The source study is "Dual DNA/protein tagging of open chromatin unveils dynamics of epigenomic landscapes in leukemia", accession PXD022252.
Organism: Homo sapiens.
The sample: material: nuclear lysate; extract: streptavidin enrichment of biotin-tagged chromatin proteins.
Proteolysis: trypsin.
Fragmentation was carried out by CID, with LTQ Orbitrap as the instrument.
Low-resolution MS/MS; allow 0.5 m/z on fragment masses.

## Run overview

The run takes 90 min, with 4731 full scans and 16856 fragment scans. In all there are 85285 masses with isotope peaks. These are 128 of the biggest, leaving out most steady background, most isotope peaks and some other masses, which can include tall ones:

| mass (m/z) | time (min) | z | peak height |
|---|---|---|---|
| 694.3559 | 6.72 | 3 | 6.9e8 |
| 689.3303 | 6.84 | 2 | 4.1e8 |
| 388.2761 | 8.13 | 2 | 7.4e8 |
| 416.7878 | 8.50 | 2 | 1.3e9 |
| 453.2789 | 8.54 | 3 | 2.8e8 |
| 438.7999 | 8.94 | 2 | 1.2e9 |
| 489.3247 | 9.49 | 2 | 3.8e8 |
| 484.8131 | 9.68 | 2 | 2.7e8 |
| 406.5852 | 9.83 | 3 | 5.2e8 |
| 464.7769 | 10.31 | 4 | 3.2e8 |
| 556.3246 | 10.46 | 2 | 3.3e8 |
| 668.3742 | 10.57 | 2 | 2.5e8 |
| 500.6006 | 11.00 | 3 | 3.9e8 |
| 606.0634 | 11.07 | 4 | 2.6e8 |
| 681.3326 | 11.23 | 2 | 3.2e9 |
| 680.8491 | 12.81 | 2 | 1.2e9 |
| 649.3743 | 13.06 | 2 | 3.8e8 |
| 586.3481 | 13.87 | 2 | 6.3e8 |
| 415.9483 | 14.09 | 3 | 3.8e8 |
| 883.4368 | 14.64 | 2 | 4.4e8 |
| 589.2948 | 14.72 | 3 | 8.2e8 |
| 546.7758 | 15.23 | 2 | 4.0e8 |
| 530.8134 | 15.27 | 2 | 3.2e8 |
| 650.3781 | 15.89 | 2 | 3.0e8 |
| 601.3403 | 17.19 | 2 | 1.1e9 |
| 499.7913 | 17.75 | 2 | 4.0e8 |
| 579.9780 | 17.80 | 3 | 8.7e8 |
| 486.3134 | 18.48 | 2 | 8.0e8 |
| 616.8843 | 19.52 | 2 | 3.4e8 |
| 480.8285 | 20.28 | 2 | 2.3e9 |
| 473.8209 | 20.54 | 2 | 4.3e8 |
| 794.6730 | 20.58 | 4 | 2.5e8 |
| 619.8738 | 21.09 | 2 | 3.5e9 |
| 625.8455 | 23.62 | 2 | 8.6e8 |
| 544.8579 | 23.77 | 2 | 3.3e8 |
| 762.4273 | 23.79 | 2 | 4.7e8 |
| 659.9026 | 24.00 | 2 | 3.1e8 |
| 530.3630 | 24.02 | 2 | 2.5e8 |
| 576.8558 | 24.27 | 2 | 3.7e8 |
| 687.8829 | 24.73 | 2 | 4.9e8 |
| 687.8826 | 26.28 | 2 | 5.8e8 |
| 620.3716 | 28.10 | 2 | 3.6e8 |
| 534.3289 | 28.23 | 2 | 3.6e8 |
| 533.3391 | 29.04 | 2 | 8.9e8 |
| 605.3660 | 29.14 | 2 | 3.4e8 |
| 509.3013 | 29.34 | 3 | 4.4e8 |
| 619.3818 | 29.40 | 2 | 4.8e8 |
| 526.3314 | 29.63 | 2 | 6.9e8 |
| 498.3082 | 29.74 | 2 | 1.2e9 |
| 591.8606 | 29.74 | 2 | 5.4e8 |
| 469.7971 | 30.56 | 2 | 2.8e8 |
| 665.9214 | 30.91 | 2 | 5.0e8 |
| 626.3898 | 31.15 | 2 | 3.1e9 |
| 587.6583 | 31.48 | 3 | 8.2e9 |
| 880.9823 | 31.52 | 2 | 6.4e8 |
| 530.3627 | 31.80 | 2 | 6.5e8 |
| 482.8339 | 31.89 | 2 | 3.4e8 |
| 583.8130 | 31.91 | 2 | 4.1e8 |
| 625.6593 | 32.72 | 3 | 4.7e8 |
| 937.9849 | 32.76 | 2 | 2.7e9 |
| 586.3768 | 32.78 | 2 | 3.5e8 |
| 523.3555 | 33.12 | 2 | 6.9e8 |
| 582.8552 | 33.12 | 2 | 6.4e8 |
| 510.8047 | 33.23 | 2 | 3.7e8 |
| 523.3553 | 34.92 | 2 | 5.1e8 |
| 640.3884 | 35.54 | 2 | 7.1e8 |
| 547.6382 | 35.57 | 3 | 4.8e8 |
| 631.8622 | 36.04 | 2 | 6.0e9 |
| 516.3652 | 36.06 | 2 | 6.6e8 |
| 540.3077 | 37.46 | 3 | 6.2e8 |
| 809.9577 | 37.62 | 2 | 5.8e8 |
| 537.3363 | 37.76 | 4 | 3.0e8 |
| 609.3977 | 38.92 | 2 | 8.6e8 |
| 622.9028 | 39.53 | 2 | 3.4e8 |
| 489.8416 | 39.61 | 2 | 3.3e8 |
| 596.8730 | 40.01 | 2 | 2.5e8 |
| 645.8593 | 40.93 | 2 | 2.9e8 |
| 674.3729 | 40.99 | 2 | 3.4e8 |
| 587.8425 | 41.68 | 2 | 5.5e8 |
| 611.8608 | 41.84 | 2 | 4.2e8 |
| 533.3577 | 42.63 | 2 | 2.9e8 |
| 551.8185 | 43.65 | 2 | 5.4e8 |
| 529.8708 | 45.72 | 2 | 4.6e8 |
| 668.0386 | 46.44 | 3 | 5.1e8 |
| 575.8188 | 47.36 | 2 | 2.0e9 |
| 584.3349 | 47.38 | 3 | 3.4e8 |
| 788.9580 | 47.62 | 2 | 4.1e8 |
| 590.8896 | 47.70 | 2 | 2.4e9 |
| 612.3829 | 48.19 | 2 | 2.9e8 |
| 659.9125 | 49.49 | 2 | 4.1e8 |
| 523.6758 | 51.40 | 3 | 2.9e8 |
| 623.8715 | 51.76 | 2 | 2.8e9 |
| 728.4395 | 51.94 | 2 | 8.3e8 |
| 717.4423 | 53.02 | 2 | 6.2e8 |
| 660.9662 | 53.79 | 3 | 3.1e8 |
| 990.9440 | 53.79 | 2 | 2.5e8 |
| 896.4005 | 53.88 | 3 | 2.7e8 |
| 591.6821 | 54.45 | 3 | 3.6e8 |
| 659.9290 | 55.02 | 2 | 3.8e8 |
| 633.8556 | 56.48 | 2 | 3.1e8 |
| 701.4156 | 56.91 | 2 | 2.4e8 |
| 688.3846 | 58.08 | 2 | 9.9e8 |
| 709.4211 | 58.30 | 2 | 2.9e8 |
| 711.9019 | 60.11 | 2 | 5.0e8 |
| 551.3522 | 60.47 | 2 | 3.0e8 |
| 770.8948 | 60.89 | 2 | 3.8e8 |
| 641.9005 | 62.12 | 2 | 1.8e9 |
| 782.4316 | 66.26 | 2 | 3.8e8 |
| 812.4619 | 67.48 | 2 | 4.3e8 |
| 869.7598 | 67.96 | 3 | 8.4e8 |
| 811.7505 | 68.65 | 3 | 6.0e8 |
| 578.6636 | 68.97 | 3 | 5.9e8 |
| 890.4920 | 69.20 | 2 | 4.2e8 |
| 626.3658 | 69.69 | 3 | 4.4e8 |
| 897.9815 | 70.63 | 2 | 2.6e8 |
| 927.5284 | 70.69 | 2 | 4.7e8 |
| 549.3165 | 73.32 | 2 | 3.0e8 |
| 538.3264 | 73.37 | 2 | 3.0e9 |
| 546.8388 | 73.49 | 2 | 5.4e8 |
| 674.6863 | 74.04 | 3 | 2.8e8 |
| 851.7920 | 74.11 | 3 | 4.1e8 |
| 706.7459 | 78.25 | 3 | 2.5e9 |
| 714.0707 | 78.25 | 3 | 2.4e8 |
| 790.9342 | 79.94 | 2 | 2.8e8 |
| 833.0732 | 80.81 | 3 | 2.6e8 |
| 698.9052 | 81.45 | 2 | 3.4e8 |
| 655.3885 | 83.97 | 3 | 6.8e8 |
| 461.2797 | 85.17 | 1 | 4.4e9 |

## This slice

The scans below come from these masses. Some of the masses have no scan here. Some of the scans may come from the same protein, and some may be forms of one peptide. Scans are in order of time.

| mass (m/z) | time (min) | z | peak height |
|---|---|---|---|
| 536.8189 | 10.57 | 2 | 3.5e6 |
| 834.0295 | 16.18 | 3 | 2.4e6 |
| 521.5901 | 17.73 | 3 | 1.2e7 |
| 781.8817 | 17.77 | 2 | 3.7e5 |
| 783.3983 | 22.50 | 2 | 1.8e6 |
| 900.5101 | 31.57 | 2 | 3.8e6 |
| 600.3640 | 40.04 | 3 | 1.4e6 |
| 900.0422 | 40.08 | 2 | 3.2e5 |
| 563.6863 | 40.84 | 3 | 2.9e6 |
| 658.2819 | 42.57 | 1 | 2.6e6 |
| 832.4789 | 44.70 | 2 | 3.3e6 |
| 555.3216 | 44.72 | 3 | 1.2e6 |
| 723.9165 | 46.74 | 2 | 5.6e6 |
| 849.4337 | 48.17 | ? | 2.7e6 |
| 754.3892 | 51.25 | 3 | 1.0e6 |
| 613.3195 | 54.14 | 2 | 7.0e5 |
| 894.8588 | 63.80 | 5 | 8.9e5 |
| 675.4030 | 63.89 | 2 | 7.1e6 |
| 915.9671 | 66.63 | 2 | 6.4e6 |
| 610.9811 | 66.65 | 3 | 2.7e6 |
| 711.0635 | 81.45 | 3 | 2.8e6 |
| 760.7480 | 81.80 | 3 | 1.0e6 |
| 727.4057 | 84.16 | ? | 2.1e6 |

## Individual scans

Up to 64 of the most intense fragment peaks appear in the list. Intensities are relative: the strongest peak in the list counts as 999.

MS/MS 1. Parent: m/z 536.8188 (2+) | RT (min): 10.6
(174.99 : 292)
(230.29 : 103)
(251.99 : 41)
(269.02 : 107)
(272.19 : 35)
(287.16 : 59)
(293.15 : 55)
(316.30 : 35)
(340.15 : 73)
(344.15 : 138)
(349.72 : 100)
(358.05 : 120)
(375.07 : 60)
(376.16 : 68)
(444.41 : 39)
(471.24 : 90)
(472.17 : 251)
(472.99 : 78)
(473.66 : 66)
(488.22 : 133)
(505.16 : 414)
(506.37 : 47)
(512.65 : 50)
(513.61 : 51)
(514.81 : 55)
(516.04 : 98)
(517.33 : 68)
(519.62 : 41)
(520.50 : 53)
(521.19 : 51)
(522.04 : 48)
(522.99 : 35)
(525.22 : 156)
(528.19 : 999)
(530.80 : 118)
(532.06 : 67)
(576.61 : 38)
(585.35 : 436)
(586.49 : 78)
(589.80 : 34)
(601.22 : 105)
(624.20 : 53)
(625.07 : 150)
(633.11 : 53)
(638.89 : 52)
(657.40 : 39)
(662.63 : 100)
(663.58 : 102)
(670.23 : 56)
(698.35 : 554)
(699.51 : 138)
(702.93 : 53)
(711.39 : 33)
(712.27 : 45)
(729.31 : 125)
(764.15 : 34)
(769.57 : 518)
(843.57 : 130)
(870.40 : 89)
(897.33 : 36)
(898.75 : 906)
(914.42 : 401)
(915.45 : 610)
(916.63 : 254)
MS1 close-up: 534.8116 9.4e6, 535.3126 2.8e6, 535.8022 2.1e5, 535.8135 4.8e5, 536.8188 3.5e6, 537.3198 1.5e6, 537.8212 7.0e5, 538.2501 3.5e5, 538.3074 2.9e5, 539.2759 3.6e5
Assigned peaks: y1 +R = 174.99 | y3 +AE = 375.07 | y4 +L = 488.22 | y5 +L = 601.22 | y6 +Q = 729.31 | b1 +(+229.16)-N = 344.15 | b2 +Q = 472.17 | b3 +L = 585.35 | b4 +L = 698.35 | b5 +A = 769.57 | y2-17 = 287.16 | y3-17 = 358.05 | y4-17 = 471.24 | y6-18 = 711.39 | y6-17 = 712.27 | a1 = 316.30 | b2+i = 472.99 | b3+i = 586.49 | b4+i = 699.51
Peptide candidates:
1) (+229.16)-NQLLAER: 95%
Protein: Transcriptional repressor CTCFL (CTCFL, Q8NI51) (or a close relative)

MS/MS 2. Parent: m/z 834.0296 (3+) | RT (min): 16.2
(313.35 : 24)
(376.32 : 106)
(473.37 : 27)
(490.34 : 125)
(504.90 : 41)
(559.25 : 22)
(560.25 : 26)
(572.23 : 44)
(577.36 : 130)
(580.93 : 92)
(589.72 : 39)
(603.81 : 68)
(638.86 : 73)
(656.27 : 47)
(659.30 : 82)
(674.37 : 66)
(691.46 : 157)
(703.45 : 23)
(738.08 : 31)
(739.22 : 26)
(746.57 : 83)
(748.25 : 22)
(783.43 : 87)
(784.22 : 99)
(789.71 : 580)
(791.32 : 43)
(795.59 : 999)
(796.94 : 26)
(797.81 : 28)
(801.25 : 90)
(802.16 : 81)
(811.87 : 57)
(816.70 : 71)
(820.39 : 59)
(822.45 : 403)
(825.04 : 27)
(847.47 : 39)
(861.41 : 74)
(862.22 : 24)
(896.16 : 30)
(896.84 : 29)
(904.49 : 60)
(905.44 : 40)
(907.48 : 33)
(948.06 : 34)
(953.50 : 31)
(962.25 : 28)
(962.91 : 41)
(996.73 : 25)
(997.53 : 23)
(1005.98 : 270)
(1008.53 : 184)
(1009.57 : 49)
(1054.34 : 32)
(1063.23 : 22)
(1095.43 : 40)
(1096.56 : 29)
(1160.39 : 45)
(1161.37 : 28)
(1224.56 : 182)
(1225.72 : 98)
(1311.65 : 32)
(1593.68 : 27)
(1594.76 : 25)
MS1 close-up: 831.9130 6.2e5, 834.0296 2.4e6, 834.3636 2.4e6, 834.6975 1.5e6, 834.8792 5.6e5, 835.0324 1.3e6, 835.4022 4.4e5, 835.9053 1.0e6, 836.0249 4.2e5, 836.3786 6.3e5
Assigned peaks: y1 +K(+229.16) = 376.32 | y2 +N = 490.34 | y3 +S = 577.36 | y4 +N = 691.46 | y6 +SE = 907.48 | y9^2 +SS(+79.97)D = 638.86 | y10^2 +E = 703.45 | b3 +(+229.16)-TDN = 560.25 | b4 +V = 659.30 | b6 +SD = 861.41 | b7 +F = 1008.53 | b8 +S = 1095.43 | b9 +E = 1224.56 | b10 +S = 1311.65 | b10^2 = 656.27 | b12 +S(+79.97)D = 1593.68 | b16^2 = 1005.98 | y2-17 = 473.37 | y3-18 = 559.25 | y4-17 = 674.37 | y9-98^2 = 589.72 | b9-18^2 = 603.81 | b12-98^2 = 748.25 | b15-18^2 = 953.50 | y11^2 or b5 = 746.57 | precursor-98^3 = 801.25 | b6+i = 862.22 | b7+i = 1009.57 | b8+i = 1096.56 | b9+i = 1225.72 | b12+i = 1594.76
Peptide candidates:
1) (+229.16)-TDNVSDFSESS(+79.97)DSENSNK(+229.16): 95%
Protein: Probable JmjC domain-containing histone demethylation protein 2C (JMJD1C, Q15652)

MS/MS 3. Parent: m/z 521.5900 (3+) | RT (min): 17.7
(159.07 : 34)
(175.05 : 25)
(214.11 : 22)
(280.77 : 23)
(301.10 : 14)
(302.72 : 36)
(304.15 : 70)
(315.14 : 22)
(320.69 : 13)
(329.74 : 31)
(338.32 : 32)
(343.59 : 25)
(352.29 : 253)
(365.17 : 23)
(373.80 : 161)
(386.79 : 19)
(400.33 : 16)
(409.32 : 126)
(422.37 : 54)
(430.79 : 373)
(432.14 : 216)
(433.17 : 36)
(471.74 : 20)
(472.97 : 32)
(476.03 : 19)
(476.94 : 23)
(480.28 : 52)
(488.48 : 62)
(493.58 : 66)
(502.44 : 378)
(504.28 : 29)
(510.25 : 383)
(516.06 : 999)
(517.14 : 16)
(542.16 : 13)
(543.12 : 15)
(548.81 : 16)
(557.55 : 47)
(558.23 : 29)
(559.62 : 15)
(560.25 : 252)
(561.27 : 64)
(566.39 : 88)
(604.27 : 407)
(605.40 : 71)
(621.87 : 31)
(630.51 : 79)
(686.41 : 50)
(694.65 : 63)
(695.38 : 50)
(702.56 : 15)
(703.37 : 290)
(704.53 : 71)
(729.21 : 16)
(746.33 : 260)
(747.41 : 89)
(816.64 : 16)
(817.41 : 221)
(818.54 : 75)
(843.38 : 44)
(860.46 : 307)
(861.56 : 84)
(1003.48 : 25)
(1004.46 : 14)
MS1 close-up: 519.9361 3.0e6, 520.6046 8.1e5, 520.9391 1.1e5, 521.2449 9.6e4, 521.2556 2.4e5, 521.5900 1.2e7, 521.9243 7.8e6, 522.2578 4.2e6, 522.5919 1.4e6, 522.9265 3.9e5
Assigned peaks: y1 +R = 175.05 | y2 +E = 304.15 | y3 +Q = 432.14 | y4 +Q = 560.25 | y4^2 = 280.77 | y5 +W = 746.33 | y5^2 = 373.80 | y6 +N = 860.46 | y6^2 = 430.79 | y7^2 +V = 480.28 | b3 +(+229.16)-MDQ = 604.27 | b4 +V = 703.37 | b4^2 = 352.29 | b5 +N = 817.41 | b5^2 = 409.32 | b6 +W = 1003.48 | b6^2 = 502.44 | b7^2 +Q = 566.39 | b8^2 +Q = 630.51 | y6-17 = 843.38 | Imm-W = 159.07 | y3+i = 433.17 | y4+i = 561.27 | b3+i = 605.40 | b4+i = 704.53 | y5+i = 747.41 | b5+i = 818.54 | y6+i = 861.56 | b6+i = 1004.46
Peptide candidates:
1) (+229.16)-MDQVNWQQER: 99%
Protein: HBS1-like protein (HBS1L, Q9Y450)

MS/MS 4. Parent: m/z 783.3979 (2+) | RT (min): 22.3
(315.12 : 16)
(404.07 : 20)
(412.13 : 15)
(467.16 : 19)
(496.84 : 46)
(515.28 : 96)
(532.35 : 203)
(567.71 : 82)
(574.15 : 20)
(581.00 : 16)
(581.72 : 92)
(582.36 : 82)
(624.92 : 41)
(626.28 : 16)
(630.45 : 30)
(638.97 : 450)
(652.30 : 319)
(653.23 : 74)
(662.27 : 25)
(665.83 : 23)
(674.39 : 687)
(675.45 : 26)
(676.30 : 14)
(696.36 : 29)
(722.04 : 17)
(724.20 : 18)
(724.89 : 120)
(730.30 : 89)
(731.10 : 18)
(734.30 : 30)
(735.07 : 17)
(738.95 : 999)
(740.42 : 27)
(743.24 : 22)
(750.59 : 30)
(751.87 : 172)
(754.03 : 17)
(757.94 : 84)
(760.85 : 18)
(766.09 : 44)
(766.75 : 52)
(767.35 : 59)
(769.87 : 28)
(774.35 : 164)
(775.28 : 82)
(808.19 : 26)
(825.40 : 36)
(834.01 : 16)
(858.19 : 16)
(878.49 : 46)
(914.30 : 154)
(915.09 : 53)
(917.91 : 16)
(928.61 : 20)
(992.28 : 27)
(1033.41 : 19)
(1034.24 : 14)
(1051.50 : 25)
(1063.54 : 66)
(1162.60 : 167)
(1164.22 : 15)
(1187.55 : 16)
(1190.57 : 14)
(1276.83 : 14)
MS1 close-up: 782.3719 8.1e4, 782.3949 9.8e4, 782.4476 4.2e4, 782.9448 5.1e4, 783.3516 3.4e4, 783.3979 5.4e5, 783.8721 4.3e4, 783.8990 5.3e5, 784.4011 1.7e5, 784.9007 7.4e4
Assigned peaks: y4 = 404.07 | y9 = 914.30 | y10 +H = 1051.50 | b2 +(+229.16)-WV = 515.28 | b3 +H = 652.30 | b5 +PE = 878.49 | b6^2 +N = 496.84 | b7 +A = 1063.54 | b7^2 = 532.35 | b8 +V = 1162.60 | b8^2 = 581.72 | b9^2 +N = 638.97 | b10^2 +A = 674.39 | b11^2 +E = 738.95 | precursor-18^2 = 774.35 | b3+i = 653.23
Peptide candidates:
1) (+229.16)-WVHPENAVNAEA: 99%
Protein: Probable JmjC domain-containing histone demethylation protein 2C (JMJD1C, Q15652)

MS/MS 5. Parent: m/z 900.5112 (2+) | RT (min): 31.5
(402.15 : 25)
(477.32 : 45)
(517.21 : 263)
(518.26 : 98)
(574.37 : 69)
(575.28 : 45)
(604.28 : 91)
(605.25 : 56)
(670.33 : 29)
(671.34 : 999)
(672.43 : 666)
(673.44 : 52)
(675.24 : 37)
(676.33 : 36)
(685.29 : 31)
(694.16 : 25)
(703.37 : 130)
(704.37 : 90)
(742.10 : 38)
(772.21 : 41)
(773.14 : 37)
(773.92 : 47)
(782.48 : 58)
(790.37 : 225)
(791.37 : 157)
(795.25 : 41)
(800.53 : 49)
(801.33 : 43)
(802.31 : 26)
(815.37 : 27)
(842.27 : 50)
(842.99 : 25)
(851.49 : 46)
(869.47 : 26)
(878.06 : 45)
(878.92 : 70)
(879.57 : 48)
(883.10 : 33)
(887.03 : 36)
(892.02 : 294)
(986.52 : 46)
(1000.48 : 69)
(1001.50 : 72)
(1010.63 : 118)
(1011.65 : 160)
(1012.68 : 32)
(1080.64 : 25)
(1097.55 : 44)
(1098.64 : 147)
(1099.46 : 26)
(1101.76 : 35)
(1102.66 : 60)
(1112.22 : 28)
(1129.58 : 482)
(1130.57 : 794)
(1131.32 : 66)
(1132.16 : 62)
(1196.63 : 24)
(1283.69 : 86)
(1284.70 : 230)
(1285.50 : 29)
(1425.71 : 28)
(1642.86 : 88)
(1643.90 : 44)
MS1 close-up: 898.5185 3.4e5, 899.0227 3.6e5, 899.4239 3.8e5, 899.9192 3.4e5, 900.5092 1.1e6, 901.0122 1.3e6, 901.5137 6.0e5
Assigned peaks: y2 +TK(+229.16) = 477.32 | y3 +P = 574.37 | y4 +P = 671.34 | y5 +E = 800.53 | y7 +PL = 1010.63 | y8 +S = 1097.55 | y9 +V = 1196.63 | y10 +S = 1283.69 | b2 +(+229.16)-TA = 402.15 | b3 +D = 517.21 | b4 +S = 604.28 | b5 +V = 703.37 | b6 +S = 790.37 | b8 +PL = 1000.48 | b9 +E = 1129.58 | y5-18 = 782.48 | y8-17 = 1080.64 | b5-18 = 685.29 | b7-18 = 869.47 | b3+i = 518.26
Peptide candidates:
1) (+229.16)-TADSVSPLEPPTK(+229.16): 99%
Protein: Synergin gamma (SYNRG, Q9UMZ2)

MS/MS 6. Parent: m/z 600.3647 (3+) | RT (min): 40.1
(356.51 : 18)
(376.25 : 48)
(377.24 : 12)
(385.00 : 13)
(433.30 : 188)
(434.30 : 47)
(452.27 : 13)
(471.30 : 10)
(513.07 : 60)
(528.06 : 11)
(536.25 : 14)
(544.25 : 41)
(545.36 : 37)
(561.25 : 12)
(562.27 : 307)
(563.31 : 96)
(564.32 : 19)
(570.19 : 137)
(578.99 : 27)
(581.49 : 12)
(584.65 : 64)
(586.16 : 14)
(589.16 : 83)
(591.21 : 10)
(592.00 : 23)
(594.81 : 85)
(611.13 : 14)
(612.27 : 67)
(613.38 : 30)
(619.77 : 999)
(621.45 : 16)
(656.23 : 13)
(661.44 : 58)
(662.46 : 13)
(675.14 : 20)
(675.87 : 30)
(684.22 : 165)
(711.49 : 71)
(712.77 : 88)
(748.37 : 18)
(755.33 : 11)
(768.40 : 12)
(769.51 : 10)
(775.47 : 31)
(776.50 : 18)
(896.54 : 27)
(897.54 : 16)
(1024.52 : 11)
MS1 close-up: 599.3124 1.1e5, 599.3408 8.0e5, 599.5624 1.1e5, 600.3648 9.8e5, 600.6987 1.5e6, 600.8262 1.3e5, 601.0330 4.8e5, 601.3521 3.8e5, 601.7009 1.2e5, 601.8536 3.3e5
Assigned peaks: y1 +K(+229.16) = 376.25 | y2 +G = 433.30 | y3 +E = 562.27 | y4 +V = 661.44 | y5 +N = 775.47 | b4 = 612.27 | b5 +V = 711.49 | b7 +GQ = 896.54 | b8^2 +Q = 513.07 | b9^2 +N = 570.19 | b10^2 +V = 619.77 | b11^2 +E = 684.22 | b12^2 +G = 712.77 | y1+i = 377.24 | y2+i = 434.30 | y3+i = 563.31 | b4+i = 613.38 | y4+i = 662.46 | y5+i = 776.50 | b7+i = 897.54
Peptide candidates:
1) (+229.16)-VIAVVGQQNVEGK(+229.16): 99%
Protein: DNA-directed RNA polymerase II subunit RPB1 (POLR2A, P24928)

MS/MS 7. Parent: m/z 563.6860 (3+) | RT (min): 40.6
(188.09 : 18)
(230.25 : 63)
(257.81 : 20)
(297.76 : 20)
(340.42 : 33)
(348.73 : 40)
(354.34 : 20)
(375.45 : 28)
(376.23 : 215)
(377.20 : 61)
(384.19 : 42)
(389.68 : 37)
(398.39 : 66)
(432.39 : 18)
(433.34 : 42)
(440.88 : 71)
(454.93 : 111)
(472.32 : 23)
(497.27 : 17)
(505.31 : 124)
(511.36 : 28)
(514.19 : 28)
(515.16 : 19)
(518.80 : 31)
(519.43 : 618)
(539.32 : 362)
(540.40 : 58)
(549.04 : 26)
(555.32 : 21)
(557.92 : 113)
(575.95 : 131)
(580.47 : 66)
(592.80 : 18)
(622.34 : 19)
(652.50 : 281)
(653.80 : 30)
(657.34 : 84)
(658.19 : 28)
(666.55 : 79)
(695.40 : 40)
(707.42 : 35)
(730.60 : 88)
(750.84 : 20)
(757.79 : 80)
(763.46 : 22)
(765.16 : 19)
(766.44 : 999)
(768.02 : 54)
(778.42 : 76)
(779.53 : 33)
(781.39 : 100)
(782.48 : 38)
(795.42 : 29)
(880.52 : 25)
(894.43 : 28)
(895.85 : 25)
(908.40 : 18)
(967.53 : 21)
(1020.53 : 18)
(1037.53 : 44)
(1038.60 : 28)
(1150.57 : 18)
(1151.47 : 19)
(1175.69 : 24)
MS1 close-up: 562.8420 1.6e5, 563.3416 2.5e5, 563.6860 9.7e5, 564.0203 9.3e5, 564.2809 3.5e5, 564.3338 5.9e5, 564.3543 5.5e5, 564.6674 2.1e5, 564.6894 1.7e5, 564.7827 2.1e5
Assigned peaks: y1 +K(+229.16) = 376.23 | y2 +Y = 539.32 | y3 +L = 652.50 | y4 +E = 781.39 | y5 +L = 894.43 | y8 +PIA = 1175.69 | y9^2 +R = 666.55 | b2 +(+229.16)-QR = 514.19 | b2^2 = 257.81 | b5 +PIA = 795.42 | b5^2 = 398.39 | b6^2 +L = 454.93 | b7 +E = 1037.53 | b7^2 = 519.43 | b8^2 +L = 575.95 | y4-18 = 763.46 | b4-17 = 707.42 | b5-17 = 778.42 | b9^2 or y9-18^2 = 657.34 | precursor-18^3 = 557.92 | y1+i = 377.20 | y2+i = 540.40 | b5-17+i = 779.53 | y4+i = 782.48 | b7+i = 1038.60
Peptide candidates:
1) (+229.16)-QRPIALELYK(+229.16): 99%
Protein: HBS1-like protein (HBS1L, Q9Y450)

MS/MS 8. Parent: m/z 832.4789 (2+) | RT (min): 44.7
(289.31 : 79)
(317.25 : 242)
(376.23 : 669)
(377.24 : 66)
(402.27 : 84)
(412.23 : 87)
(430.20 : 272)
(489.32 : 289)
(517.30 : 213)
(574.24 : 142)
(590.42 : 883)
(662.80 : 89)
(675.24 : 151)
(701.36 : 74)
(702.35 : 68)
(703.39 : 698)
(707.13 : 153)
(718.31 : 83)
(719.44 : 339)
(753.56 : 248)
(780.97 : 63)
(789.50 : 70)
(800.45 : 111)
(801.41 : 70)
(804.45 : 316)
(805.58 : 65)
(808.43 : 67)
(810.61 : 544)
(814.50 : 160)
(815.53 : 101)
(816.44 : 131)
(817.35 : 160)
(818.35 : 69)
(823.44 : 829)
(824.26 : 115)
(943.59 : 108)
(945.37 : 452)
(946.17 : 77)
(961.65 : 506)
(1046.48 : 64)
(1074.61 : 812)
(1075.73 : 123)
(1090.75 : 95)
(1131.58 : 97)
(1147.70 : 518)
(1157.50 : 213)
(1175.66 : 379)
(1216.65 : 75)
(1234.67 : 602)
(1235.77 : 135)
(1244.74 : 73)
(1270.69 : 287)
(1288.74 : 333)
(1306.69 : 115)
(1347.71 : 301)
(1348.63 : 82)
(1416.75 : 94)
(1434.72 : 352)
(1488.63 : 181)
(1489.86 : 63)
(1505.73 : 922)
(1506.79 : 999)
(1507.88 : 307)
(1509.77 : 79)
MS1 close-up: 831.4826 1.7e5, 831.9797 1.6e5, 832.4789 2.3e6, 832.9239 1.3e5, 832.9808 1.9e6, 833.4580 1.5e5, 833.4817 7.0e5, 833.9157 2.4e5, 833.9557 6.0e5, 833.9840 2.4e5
Assigned peaks: y1 +K(+229.16) = 376.23 | y3 +TL = 590.42 | y4 +E = 719.44 | y6 +EL = 961.65 | y7 +E = 1090.75 | y8 +G = 1147.70 | y9 +S = 1234.67 | y10 +L = 1347.71 | b1 +(+229.16)-S = 317.25 | b2 +L = 430.20 | b3 +S = 517.30 | b4 +G = 574.24 | b5 +E = 703.39 | b7 +EL = 945.37 | b8 +E = 1074.61 | b9 +T = 1175.66 | b10 +L = 1288.74 | y4-18 = 701.36 | y6-18 = 943.59 | y9-18 = 1216.65 | b2-18 = 412.23 | b9-18 = 1157.50 | b10-18 = 1270.69 | a1 = 289.31 | a2 = 402.27 | a8 = 1046.48 | y2 or a3 = 489.32 | b6-18 or y5-18 = 814.50 | precursor-18^2 = 823.44 | y1+i = 377.24 | b7+i = 946.17 | b8+i = 1075.73 | y9+i = 1235.77 | y10+i = 1348.63
Peptide candidates:
1) (+229.16)-SLSGEELETLK(+229.16): 99%
Protein: Protein FAM114A2 (FAM114A2, Q9NRY5)

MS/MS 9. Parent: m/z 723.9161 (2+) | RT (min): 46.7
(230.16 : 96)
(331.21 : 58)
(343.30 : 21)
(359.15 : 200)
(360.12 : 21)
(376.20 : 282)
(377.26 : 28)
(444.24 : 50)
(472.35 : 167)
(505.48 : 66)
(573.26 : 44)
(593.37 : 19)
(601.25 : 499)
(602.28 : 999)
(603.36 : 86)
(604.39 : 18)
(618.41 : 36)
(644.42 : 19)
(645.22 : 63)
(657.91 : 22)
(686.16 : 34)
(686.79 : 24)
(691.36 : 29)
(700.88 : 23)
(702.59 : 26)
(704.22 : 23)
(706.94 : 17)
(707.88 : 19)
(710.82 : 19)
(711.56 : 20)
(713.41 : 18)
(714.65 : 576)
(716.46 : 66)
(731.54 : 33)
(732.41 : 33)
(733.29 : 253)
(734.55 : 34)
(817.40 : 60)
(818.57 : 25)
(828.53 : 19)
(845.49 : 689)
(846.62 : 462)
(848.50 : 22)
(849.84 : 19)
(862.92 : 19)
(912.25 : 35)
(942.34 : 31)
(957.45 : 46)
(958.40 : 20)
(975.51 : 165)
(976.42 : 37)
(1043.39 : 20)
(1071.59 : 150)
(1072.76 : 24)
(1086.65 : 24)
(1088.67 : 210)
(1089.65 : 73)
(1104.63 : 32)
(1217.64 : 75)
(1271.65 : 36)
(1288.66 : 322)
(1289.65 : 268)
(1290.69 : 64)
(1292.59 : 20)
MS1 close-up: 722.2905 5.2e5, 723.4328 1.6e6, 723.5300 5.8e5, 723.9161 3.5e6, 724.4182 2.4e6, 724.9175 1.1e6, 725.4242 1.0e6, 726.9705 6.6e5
Assigned peaks: y1 +K(+229.16) = 376.20 | y2 +E = 505.48 | y3 +P = 602.28 | y4 +M = 733.29 | y6 +EL = 975.51 | y7 +L = 1088.67 | b1 +(+229.16)-E = 359.15 | b2 +L = 472.35 | b3 +E = 601.25 | b5 +LM = 845.49 | b6 +P = 942.34 | b7 +E = 1071.59 | y4-17 = 716.46 | y6-18 = 957.45 | a1 = 331.21 | a2 = 444.24 | a3 = 573.26 | b1+i = 360.12 | y1+i = 377.26 | y3+i = 603.36 | y6-18+i = 958.40 | y6+i = 976.42 | b7+i = 1072.76 | y7+i = 1089.65
Peptide candidates:
1) (+229.16)-ELELMPEK(+229.16): 99%
Protein: Transcriptional repressor CTCFL (CTCFL, Q8NI51)

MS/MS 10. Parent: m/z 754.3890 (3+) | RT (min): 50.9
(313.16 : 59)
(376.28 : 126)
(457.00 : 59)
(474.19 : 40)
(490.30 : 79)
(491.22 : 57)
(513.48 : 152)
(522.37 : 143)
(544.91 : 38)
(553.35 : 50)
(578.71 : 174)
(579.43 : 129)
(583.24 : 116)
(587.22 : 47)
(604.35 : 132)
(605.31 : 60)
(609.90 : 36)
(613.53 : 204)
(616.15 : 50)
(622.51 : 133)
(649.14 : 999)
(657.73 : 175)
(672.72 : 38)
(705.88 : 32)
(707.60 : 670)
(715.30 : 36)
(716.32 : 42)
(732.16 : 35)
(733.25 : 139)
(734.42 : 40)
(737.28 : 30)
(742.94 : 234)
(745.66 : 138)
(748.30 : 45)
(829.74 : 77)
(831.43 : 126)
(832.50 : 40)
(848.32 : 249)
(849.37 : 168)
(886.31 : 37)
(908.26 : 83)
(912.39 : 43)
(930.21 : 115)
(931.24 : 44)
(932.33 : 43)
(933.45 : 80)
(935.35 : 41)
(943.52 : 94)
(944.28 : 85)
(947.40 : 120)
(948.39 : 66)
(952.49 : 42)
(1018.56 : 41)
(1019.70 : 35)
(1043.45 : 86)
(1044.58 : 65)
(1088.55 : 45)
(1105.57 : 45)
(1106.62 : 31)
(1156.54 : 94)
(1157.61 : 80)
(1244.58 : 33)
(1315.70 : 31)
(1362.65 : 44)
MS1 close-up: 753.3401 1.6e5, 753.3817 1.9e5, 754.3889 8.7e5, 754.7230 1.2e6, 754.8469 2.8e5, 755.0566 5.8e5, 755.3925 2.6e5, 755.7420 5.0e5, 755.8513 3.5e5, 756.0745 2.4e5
Assigned peaks: y1 +K(+229.16) = 376.28 | y2 +N = 490.30 | y3 +N = 604.35 | y4 +E = 733.25 | y5 +D = 848.32 | y6 +V = 947.40 | y6^2 = 474.19 | y7 +A = 1018.56 | y8 +S = 1105.57 | y8^2 = 553.35 | y9^2 +I = 609.90 | b6 = 930.21 | b7 +I = 1043.45 | b7^2 = 522.37 | b8 +I = 1156.54 | b8^2 = 578.71 | b9^2 +S = 622.51 | b10^2 +A = 657.73 | b11^2 +V = 707.60 | b14^2 +DEN = 886.31 | b15^2 +N = 943.52 | y3-17 = 587.22 | y4-18 = 715.30 | y4-17 = 716.32 | y5-17 = 831.43 | b6-18 = 912.39 | b9-18^2 = 613.53 | b10-18^2 = 649.14 | y3+i = 605.31 | y4+i = 734.42 | y5-17+i = 832.50 | y5+i = 849.37 | b6+i = 931.24 | y6+i = 948.39 | b7+i = 1044.58 | y8+i = 1106.62 | b8+i = 1157.61
Peptide candidates:
1) (+229.16)-EEPEESIISAVDENNK(+229.16): 99%
Protein: Probable JmjC domain-containing histone demethylation protein 2C (JMJD1C, Q15652)

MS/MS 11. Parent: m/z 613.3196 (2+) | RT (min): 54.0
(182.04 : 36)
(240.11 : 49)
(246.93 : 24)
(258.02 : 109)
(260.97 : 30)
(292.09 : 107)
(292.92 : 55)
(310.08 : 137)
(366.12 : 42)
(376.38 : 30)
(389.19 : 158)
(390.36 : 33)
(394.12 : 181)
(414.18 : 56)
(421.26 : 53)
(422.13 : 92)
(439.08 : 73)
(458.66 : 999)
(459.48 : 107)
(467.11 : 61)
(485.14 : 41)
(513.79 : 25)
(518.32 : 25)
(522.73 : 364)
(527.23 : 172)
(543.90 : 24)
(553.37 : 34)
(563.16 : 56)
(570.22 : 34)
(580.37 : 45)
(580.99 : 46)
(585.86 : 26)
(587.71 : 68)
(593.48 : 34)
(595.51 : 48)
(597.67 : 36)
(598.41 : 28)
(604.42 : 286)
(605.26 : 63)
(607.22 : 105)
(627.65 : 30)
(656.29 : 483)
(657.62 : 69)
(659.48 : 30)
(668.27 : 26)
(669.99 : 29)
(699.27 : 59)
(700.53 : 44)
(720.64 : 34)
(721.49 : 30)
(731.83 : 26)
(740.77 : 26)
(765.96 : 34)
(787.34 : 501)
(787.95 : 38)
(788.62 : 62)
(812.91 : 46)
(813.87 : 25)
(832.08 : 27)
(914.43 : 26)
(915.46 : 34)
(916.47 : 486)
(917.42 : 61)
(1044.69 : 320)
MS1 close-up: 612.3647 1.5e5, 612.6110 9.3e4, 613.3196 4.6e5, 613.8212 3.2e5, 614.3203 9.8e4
Assigned peaks: y1 +Y = 182.04 | y2 +Q = 310.08 | y3 +E = 439.08 | y4 +M = 570.22 | y5 +E = 699.27 | b2 +(+229.16)-AI = 414.18 | b3 +L = 527.23 | b4 +E = 656.29 | b5 +M = 787.34 | b6 +E = 916.47 | b7 +Q = 1044.69 | y2-18 = 292.09 | y3-17 = 422.13 | precursor-18^2 = 604.42 | b6+i = 917.42
Peptide candidates:
1) (+229.16)-AILEMEQY: 99%
Protein: Non-structural maintenance of chromosomes element 1 homolog (NSMCE1, Q8WV22)

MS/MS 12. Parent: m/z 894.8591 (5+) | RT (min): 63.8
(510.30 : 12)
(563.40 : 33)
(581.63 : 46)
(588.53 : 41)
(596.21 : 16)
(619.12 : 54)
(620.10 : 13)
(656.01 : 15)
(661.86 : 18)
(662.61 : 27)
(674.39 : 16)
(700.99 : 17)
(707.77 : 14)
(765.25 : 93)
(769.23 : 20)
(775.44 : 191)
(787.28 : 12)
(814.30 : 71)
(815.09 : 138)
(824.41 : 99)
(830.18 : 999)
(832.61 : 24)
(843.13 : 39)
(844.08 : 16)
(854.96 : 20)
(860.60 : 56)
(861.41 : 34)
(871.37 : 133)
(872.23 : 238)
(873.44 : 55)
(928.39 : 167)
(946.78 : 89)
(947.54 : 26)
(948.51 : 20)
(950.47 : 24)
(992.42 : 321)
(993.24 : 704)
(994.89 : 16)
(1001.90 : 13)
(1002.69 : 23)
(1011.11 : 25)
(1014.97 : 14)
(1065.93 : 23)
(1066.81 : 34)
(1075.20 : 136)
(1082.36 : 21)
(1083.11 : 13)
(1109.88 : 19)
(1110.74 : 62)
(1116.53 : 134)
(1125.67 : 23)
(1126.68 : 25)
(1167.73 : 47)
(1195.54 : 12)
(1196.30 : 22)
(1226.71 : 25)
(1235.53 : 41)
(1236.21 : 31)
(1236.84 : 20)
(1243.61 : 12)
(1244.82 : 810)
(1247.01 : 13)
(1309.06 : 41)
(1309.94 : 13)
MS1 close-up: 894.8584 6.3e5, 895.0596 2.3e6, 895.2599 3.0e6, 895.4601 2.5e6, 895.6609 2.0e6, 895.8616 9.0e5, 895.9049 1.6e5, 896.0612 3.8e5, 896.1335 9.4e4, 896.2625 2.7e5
Assigned peaks: y9 = 1125.67 | y9^2 = 563.40 | y10 +T = 1226.71 | y16^2 = 946.78 | y22^3 = 830.18 | b8^2 = 588.53 | b12^2 = 765.25 | b14^2 +VG = 843.13 | b15^2 +G = 871.37 | b16^2 +L = 928.39 | b17^2 +E = 992.42 | b20^2 +PGN = 1126.68
Peptide candidates:
1) (+229.16)-EPGQQYSRPQGAVGGLEPGNAQQPNVHAFTPLQLQELER: 90%
Protein: Rhox homeobox family member 2 (RHOXF2, Q9BQY4)

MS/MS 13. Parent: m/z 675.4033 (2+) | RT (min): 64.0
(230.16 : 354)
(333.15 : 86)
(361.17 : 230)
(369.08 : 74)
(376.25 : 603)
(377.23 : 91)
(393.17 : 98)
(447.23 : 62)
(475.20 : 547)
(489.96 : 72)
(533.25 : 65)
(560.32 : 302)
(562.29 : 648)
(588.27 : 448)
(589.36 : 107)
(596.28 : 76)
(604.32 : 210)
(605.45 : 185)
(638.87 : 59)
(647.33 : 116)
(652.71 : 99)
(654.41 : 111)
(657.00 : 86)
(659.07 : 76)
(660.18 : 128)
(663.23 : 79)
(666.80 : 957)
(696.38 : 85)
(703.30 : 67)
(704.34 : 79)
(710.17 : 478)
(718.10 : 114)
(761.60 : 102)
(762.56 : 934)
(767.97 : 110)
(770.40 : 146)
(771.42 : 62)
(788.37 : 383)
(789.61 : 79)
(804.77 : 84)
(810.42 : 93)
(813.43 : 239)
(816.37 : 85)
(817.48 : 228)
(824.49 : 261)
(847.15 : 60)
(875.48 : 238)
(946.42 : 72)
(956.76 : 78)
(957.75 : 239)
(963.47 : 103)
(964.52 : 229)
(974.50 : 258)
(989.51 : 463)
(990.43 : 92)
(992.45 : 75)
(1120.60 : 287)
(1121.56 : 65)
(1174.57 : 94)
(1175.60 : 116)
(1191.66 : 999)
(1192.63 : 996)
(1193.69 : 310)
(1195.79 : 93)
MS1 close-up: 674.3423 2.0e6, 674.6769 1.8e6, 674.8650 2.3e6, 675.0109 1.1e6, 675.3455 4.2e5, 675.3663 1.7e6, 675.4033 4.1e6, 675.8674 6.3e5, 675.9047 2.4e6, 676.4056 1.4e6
Assigned peaks: y1 +K(+229.16) = 376.25 | y2 +W = 562.29 | y4 +SL = 762.56 | y5 +I = 875.48 | y6 +N = 989.51 | b1 +(+229.16)-M = 361.17 | b2 +N = 475.20 | b3 +I = 588.27 | b5 +SL = 788.37 | b6 +W = 974.50 | b5-18 = 770.40 | a1 = 333.15 | a2 = 447.23 | a3 = 560.32 | a4 = 647.33 | a6 = 946.42 | precursor-18^2 = 666.80 | y1+i = 377.23 | b3+i = 589.36 | y6+i = 990.43
Peptide candidates:
1) (+229.16)-MNISLWK(+229.16): 90%
Protein: Probable JmjC domain-containing histone demethylation protein 2C (JMJD1C, Q15652)

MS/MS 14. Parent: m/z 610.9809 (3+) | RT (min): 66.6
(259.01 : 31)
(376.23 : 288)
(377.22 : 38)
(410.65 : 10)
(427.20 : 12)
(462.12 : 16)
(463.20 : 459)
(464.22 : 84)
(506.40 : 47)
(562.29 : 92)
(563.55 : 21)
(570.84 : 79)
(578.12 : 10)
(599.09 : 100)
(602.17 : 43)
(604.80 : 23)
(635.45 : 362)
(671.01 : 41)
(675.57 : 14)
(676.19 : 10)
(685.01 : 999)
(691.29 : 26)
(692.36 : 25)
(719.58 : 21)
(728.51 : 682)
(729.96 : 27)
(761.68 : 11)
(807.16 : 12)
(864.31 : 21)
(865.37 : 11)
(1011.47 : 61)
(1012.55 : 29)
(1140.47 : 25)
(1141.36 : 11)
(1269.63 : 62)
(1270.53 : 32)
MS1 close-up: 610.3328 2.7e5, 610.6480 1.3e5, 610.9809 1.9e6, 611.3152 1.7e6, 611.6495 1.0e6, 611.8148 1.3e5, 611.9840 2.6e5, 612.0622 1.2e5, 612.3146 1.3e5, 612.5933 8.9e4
Assigned peaks: y1 +K(+229.16) = 376.23 | y2 +S = 463.20 | y3 +V = 562.29 | y4 +E = 691.29 | b3 +(+229.16)-EFW = 692.36 | b5 +DG = 864.31 | b6 +F = 1011.47 | b7 +E = 1140.47 | b8 +E = 1269.63 | b8^2 = 635.45 | b9^2 +V = 685.01 | b10^2 +S = 728.51 | y1+i = 377.22 | y2+i = 464.22 | b5+i = 865.37 | b6+i = 1012.55 | b7+i = 1141.36 | b8+i = 1270.53
Peptide candidates:
1) (+229.16)-EFWDGFEEVSK(+229.16): 99%
Protein: Probable JmjC domain-containing histone demethylation protein 2C (JMJD1C, Q15652)

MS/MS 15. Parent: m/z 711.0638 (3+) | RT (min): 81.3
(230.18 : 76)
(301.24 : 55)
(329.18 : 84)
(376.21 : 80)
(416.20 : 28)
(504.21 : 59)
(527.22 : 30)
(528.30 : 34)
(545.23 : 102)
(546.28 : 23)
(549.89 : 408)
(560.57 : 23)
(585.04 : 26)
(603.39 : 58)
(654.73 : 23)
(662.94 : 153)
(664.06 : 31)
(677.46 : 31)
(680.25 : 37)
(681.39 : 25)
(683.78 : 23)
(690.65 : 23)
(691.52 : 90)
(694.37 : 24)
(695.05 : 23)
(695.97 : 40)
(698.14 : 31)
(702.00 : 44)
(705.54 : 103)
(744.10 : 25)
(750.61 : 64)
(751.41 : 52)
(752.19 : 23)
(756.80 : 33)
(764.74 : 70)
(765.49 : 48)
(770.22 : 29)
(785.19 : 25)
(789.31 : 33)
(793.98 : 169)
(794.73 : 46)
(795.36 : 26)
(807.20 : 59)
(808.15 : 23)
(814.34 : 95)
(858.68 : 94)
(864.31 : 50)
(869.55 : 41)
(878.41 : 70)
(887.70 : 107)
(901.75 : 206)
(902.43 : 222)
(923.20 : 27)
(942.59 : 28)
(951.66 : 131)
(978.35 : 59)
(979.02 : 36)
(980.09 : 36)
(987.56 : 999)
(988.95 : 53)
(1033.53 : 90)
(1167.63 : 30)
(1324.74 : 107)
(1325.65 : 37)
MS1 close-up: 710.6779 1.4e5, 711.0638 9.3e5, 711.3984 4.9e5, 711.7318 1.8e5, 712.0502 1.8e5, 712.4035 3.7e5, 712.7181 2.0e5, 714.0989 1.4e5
Assigned peaks: no assignments
Peptide candidates: not identified

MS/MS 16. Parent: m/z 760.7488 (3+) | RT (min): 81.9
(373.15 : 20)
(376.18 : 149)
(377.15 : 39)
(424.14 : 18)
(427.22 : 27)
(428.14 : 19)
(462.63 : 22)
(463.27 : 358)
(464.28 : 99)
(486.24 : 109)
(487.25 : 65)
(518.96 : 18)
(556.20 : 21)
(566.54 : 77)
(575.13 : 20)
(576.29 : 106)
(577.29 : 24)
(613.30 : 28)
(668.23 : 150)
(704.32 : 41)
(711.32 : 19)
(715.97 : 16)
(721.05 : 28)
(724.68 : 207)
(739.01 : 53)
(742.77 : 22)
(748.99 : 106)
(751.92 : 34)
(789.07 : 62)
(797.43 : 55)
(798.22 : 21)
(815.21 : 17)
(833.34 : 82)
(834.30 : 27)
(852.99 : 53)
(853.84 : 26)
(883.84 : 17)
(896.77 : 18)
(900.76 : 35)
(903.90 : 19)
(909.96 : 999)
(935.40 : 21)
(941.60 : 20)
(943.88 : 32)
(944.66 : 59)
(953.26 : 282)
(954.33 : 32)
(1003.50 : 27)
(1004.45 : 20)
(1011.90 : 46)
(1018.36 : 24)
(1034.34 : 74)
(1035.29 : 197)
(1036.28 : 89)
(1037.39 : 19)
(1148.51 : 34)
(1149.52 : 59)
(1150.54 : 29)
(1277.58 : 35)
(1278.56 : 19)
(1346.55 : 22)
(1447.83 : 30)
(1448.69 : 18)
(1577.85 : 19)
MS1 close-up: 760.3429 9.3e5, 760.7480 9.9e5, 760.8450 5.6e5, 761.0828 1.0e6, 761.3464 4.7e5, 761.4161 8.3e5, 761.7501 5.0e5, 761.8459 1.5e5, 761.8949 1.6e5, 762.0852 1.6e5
Assigned peaks: y1 +K(+229.16) = 376.18 | y2 +S = 463.27 | y3 +I = 576.29 | y4 +Q = 704.32 | y5 +E = 833.34 | y7 +GI = 1003.50 | y11^2 = 739.01 | b6 = 935.40 | b8 +TL = 1149.52 | b9 +Q = 1277.58 | b10^2 +G = 668.23 | b11^2 +I = 724.68 | b13^2 +EQ = 852.99 | b14^2 +I = 909.96 | b15^2 +S = 953.26 | b7-18 = 1018.36 | b15-18^2 = 943.88 | y1+i = 377.15 | y2+i = 464.28 | y3+i = 577.29 | y5+i = 834.30 | y7+i = 1004.45 | b8+i = 1150.54 | b9+i = 1278.56
Peptide candidates:
1) (+229.16)-NMLTDMTLQGIEQISK(+229.16): 99%
Protein: DNA-directed RNA polymerase II subunit RPB1 (POLR2A, P24928)

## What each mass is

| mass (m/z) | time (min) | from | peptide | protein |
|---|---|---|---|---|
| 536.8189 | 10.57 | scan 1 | (+229.16)-NQLLAER | CTCFL (or a close relative) |
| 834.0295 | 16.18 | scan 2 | (+229.16)-TDNVSDFSESS(+79.97)DSENSNK(+229.16) | JMJD1C |
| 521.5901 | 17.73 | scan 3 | (+229.16)-MDQVNWQQER | HBS1L |
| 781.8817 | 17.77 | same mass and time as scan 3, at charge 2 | (+229.16)-MDQVNWQQER | HBS1L |
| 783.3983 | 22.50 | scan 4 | (+229.16)-WVHPENAVNAEA | JMJD1C |
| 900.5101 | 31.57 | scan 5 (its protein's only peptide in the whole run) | (+229.16)-TADSVSPLEPPTK(+229.16) | SYNRG (rests on one peptide) |
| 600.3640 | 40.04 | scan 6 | (+229.16)-VIAVVGQQNVEGK(+229.16) | POLR2A |
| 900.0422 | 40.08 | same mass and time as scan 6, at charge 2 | (+229.16)-VIAVVGQQNVEGK(+229.16) | POLR2A |
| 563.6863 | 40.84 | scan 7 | (+229.16)-QRPIALELYK(+229.16) | HBS1L |
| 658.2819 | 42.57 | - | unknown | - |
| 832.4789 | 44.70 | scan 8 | (+229.16)-SLSGEELETLK(+229.16) | FAM114A2 |
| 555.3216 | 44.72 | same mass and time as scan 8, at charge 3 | (+229.16)-SLSGEELETLK(+229.16) | FAM114A2 |
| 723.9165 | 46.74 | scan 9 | (+229.16)-ELELMPEK(+229.16) | CTCFL |
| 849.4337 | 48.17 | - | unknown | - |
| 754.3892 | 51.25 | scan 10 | (+229.16)-EEPEESIISAVDENNK(+229.16) | JMJD1C |
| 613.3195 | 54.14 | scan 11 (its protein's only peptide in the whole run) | (+229.16)-AILEMEQY | NSMCE1 (rests on one peptide) |
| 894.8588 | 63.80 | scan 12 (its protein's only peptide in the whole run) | (+229.16)-EPGQQYSRPQGAVGGLEPGNAQQPNVHAFTPLQLQELER | RHOXF2 (rests on one peptide) |
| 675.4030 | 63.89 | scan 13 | (+229.16)-MNISLWK(+229.16) | JMJD1C |
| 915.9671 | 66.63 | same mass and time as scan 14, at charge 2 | (+229.16)-EFWDGFEEVSK(+229.16) | JMJD1C |
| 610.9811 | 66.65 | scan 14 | (+229.16)-EFWDGFEEVSK(+229.16) | JMJD1C |
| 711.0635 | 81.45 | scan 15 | unknown | - |
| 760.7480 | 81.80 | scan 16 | (+229.16)-NMLTDMTLQGIEQISK(+229.16) | POLR2A |
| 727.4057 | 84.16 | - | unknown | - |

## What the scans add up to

- Scans 1 and 9: 2 peptides of Transcriptional repressor CTCFL (CTCFL, Q8NI51). These scans cover residues 18-25 and 189-195 of its 663 residues. 1 of the peptides could also come from a close relative.
- Scans 2, 4, 10, 13 and 14: 5 peptides of Probable JmjC domain-containing histone demethylation protein 2C (JMJD1C, Q15652). These scans cover residues 369-386, 883-894, 2137-2152, 2201-2207 and 2237-2247 of its 2540 residues.
- Scans 3 and 7: 2 peptides of HBS1-like protein (HBS1L, Q9Y450). These scans cover residues 408-417 and 648-657 of its 684 residues.
- Scans 6 and 16: 2 peptides of DNA-directed RNA polymerase II subunit RPB1 (POLR2A, P24928). These scans cover residues 784-796 and 1291-1306 of its 1970 residues.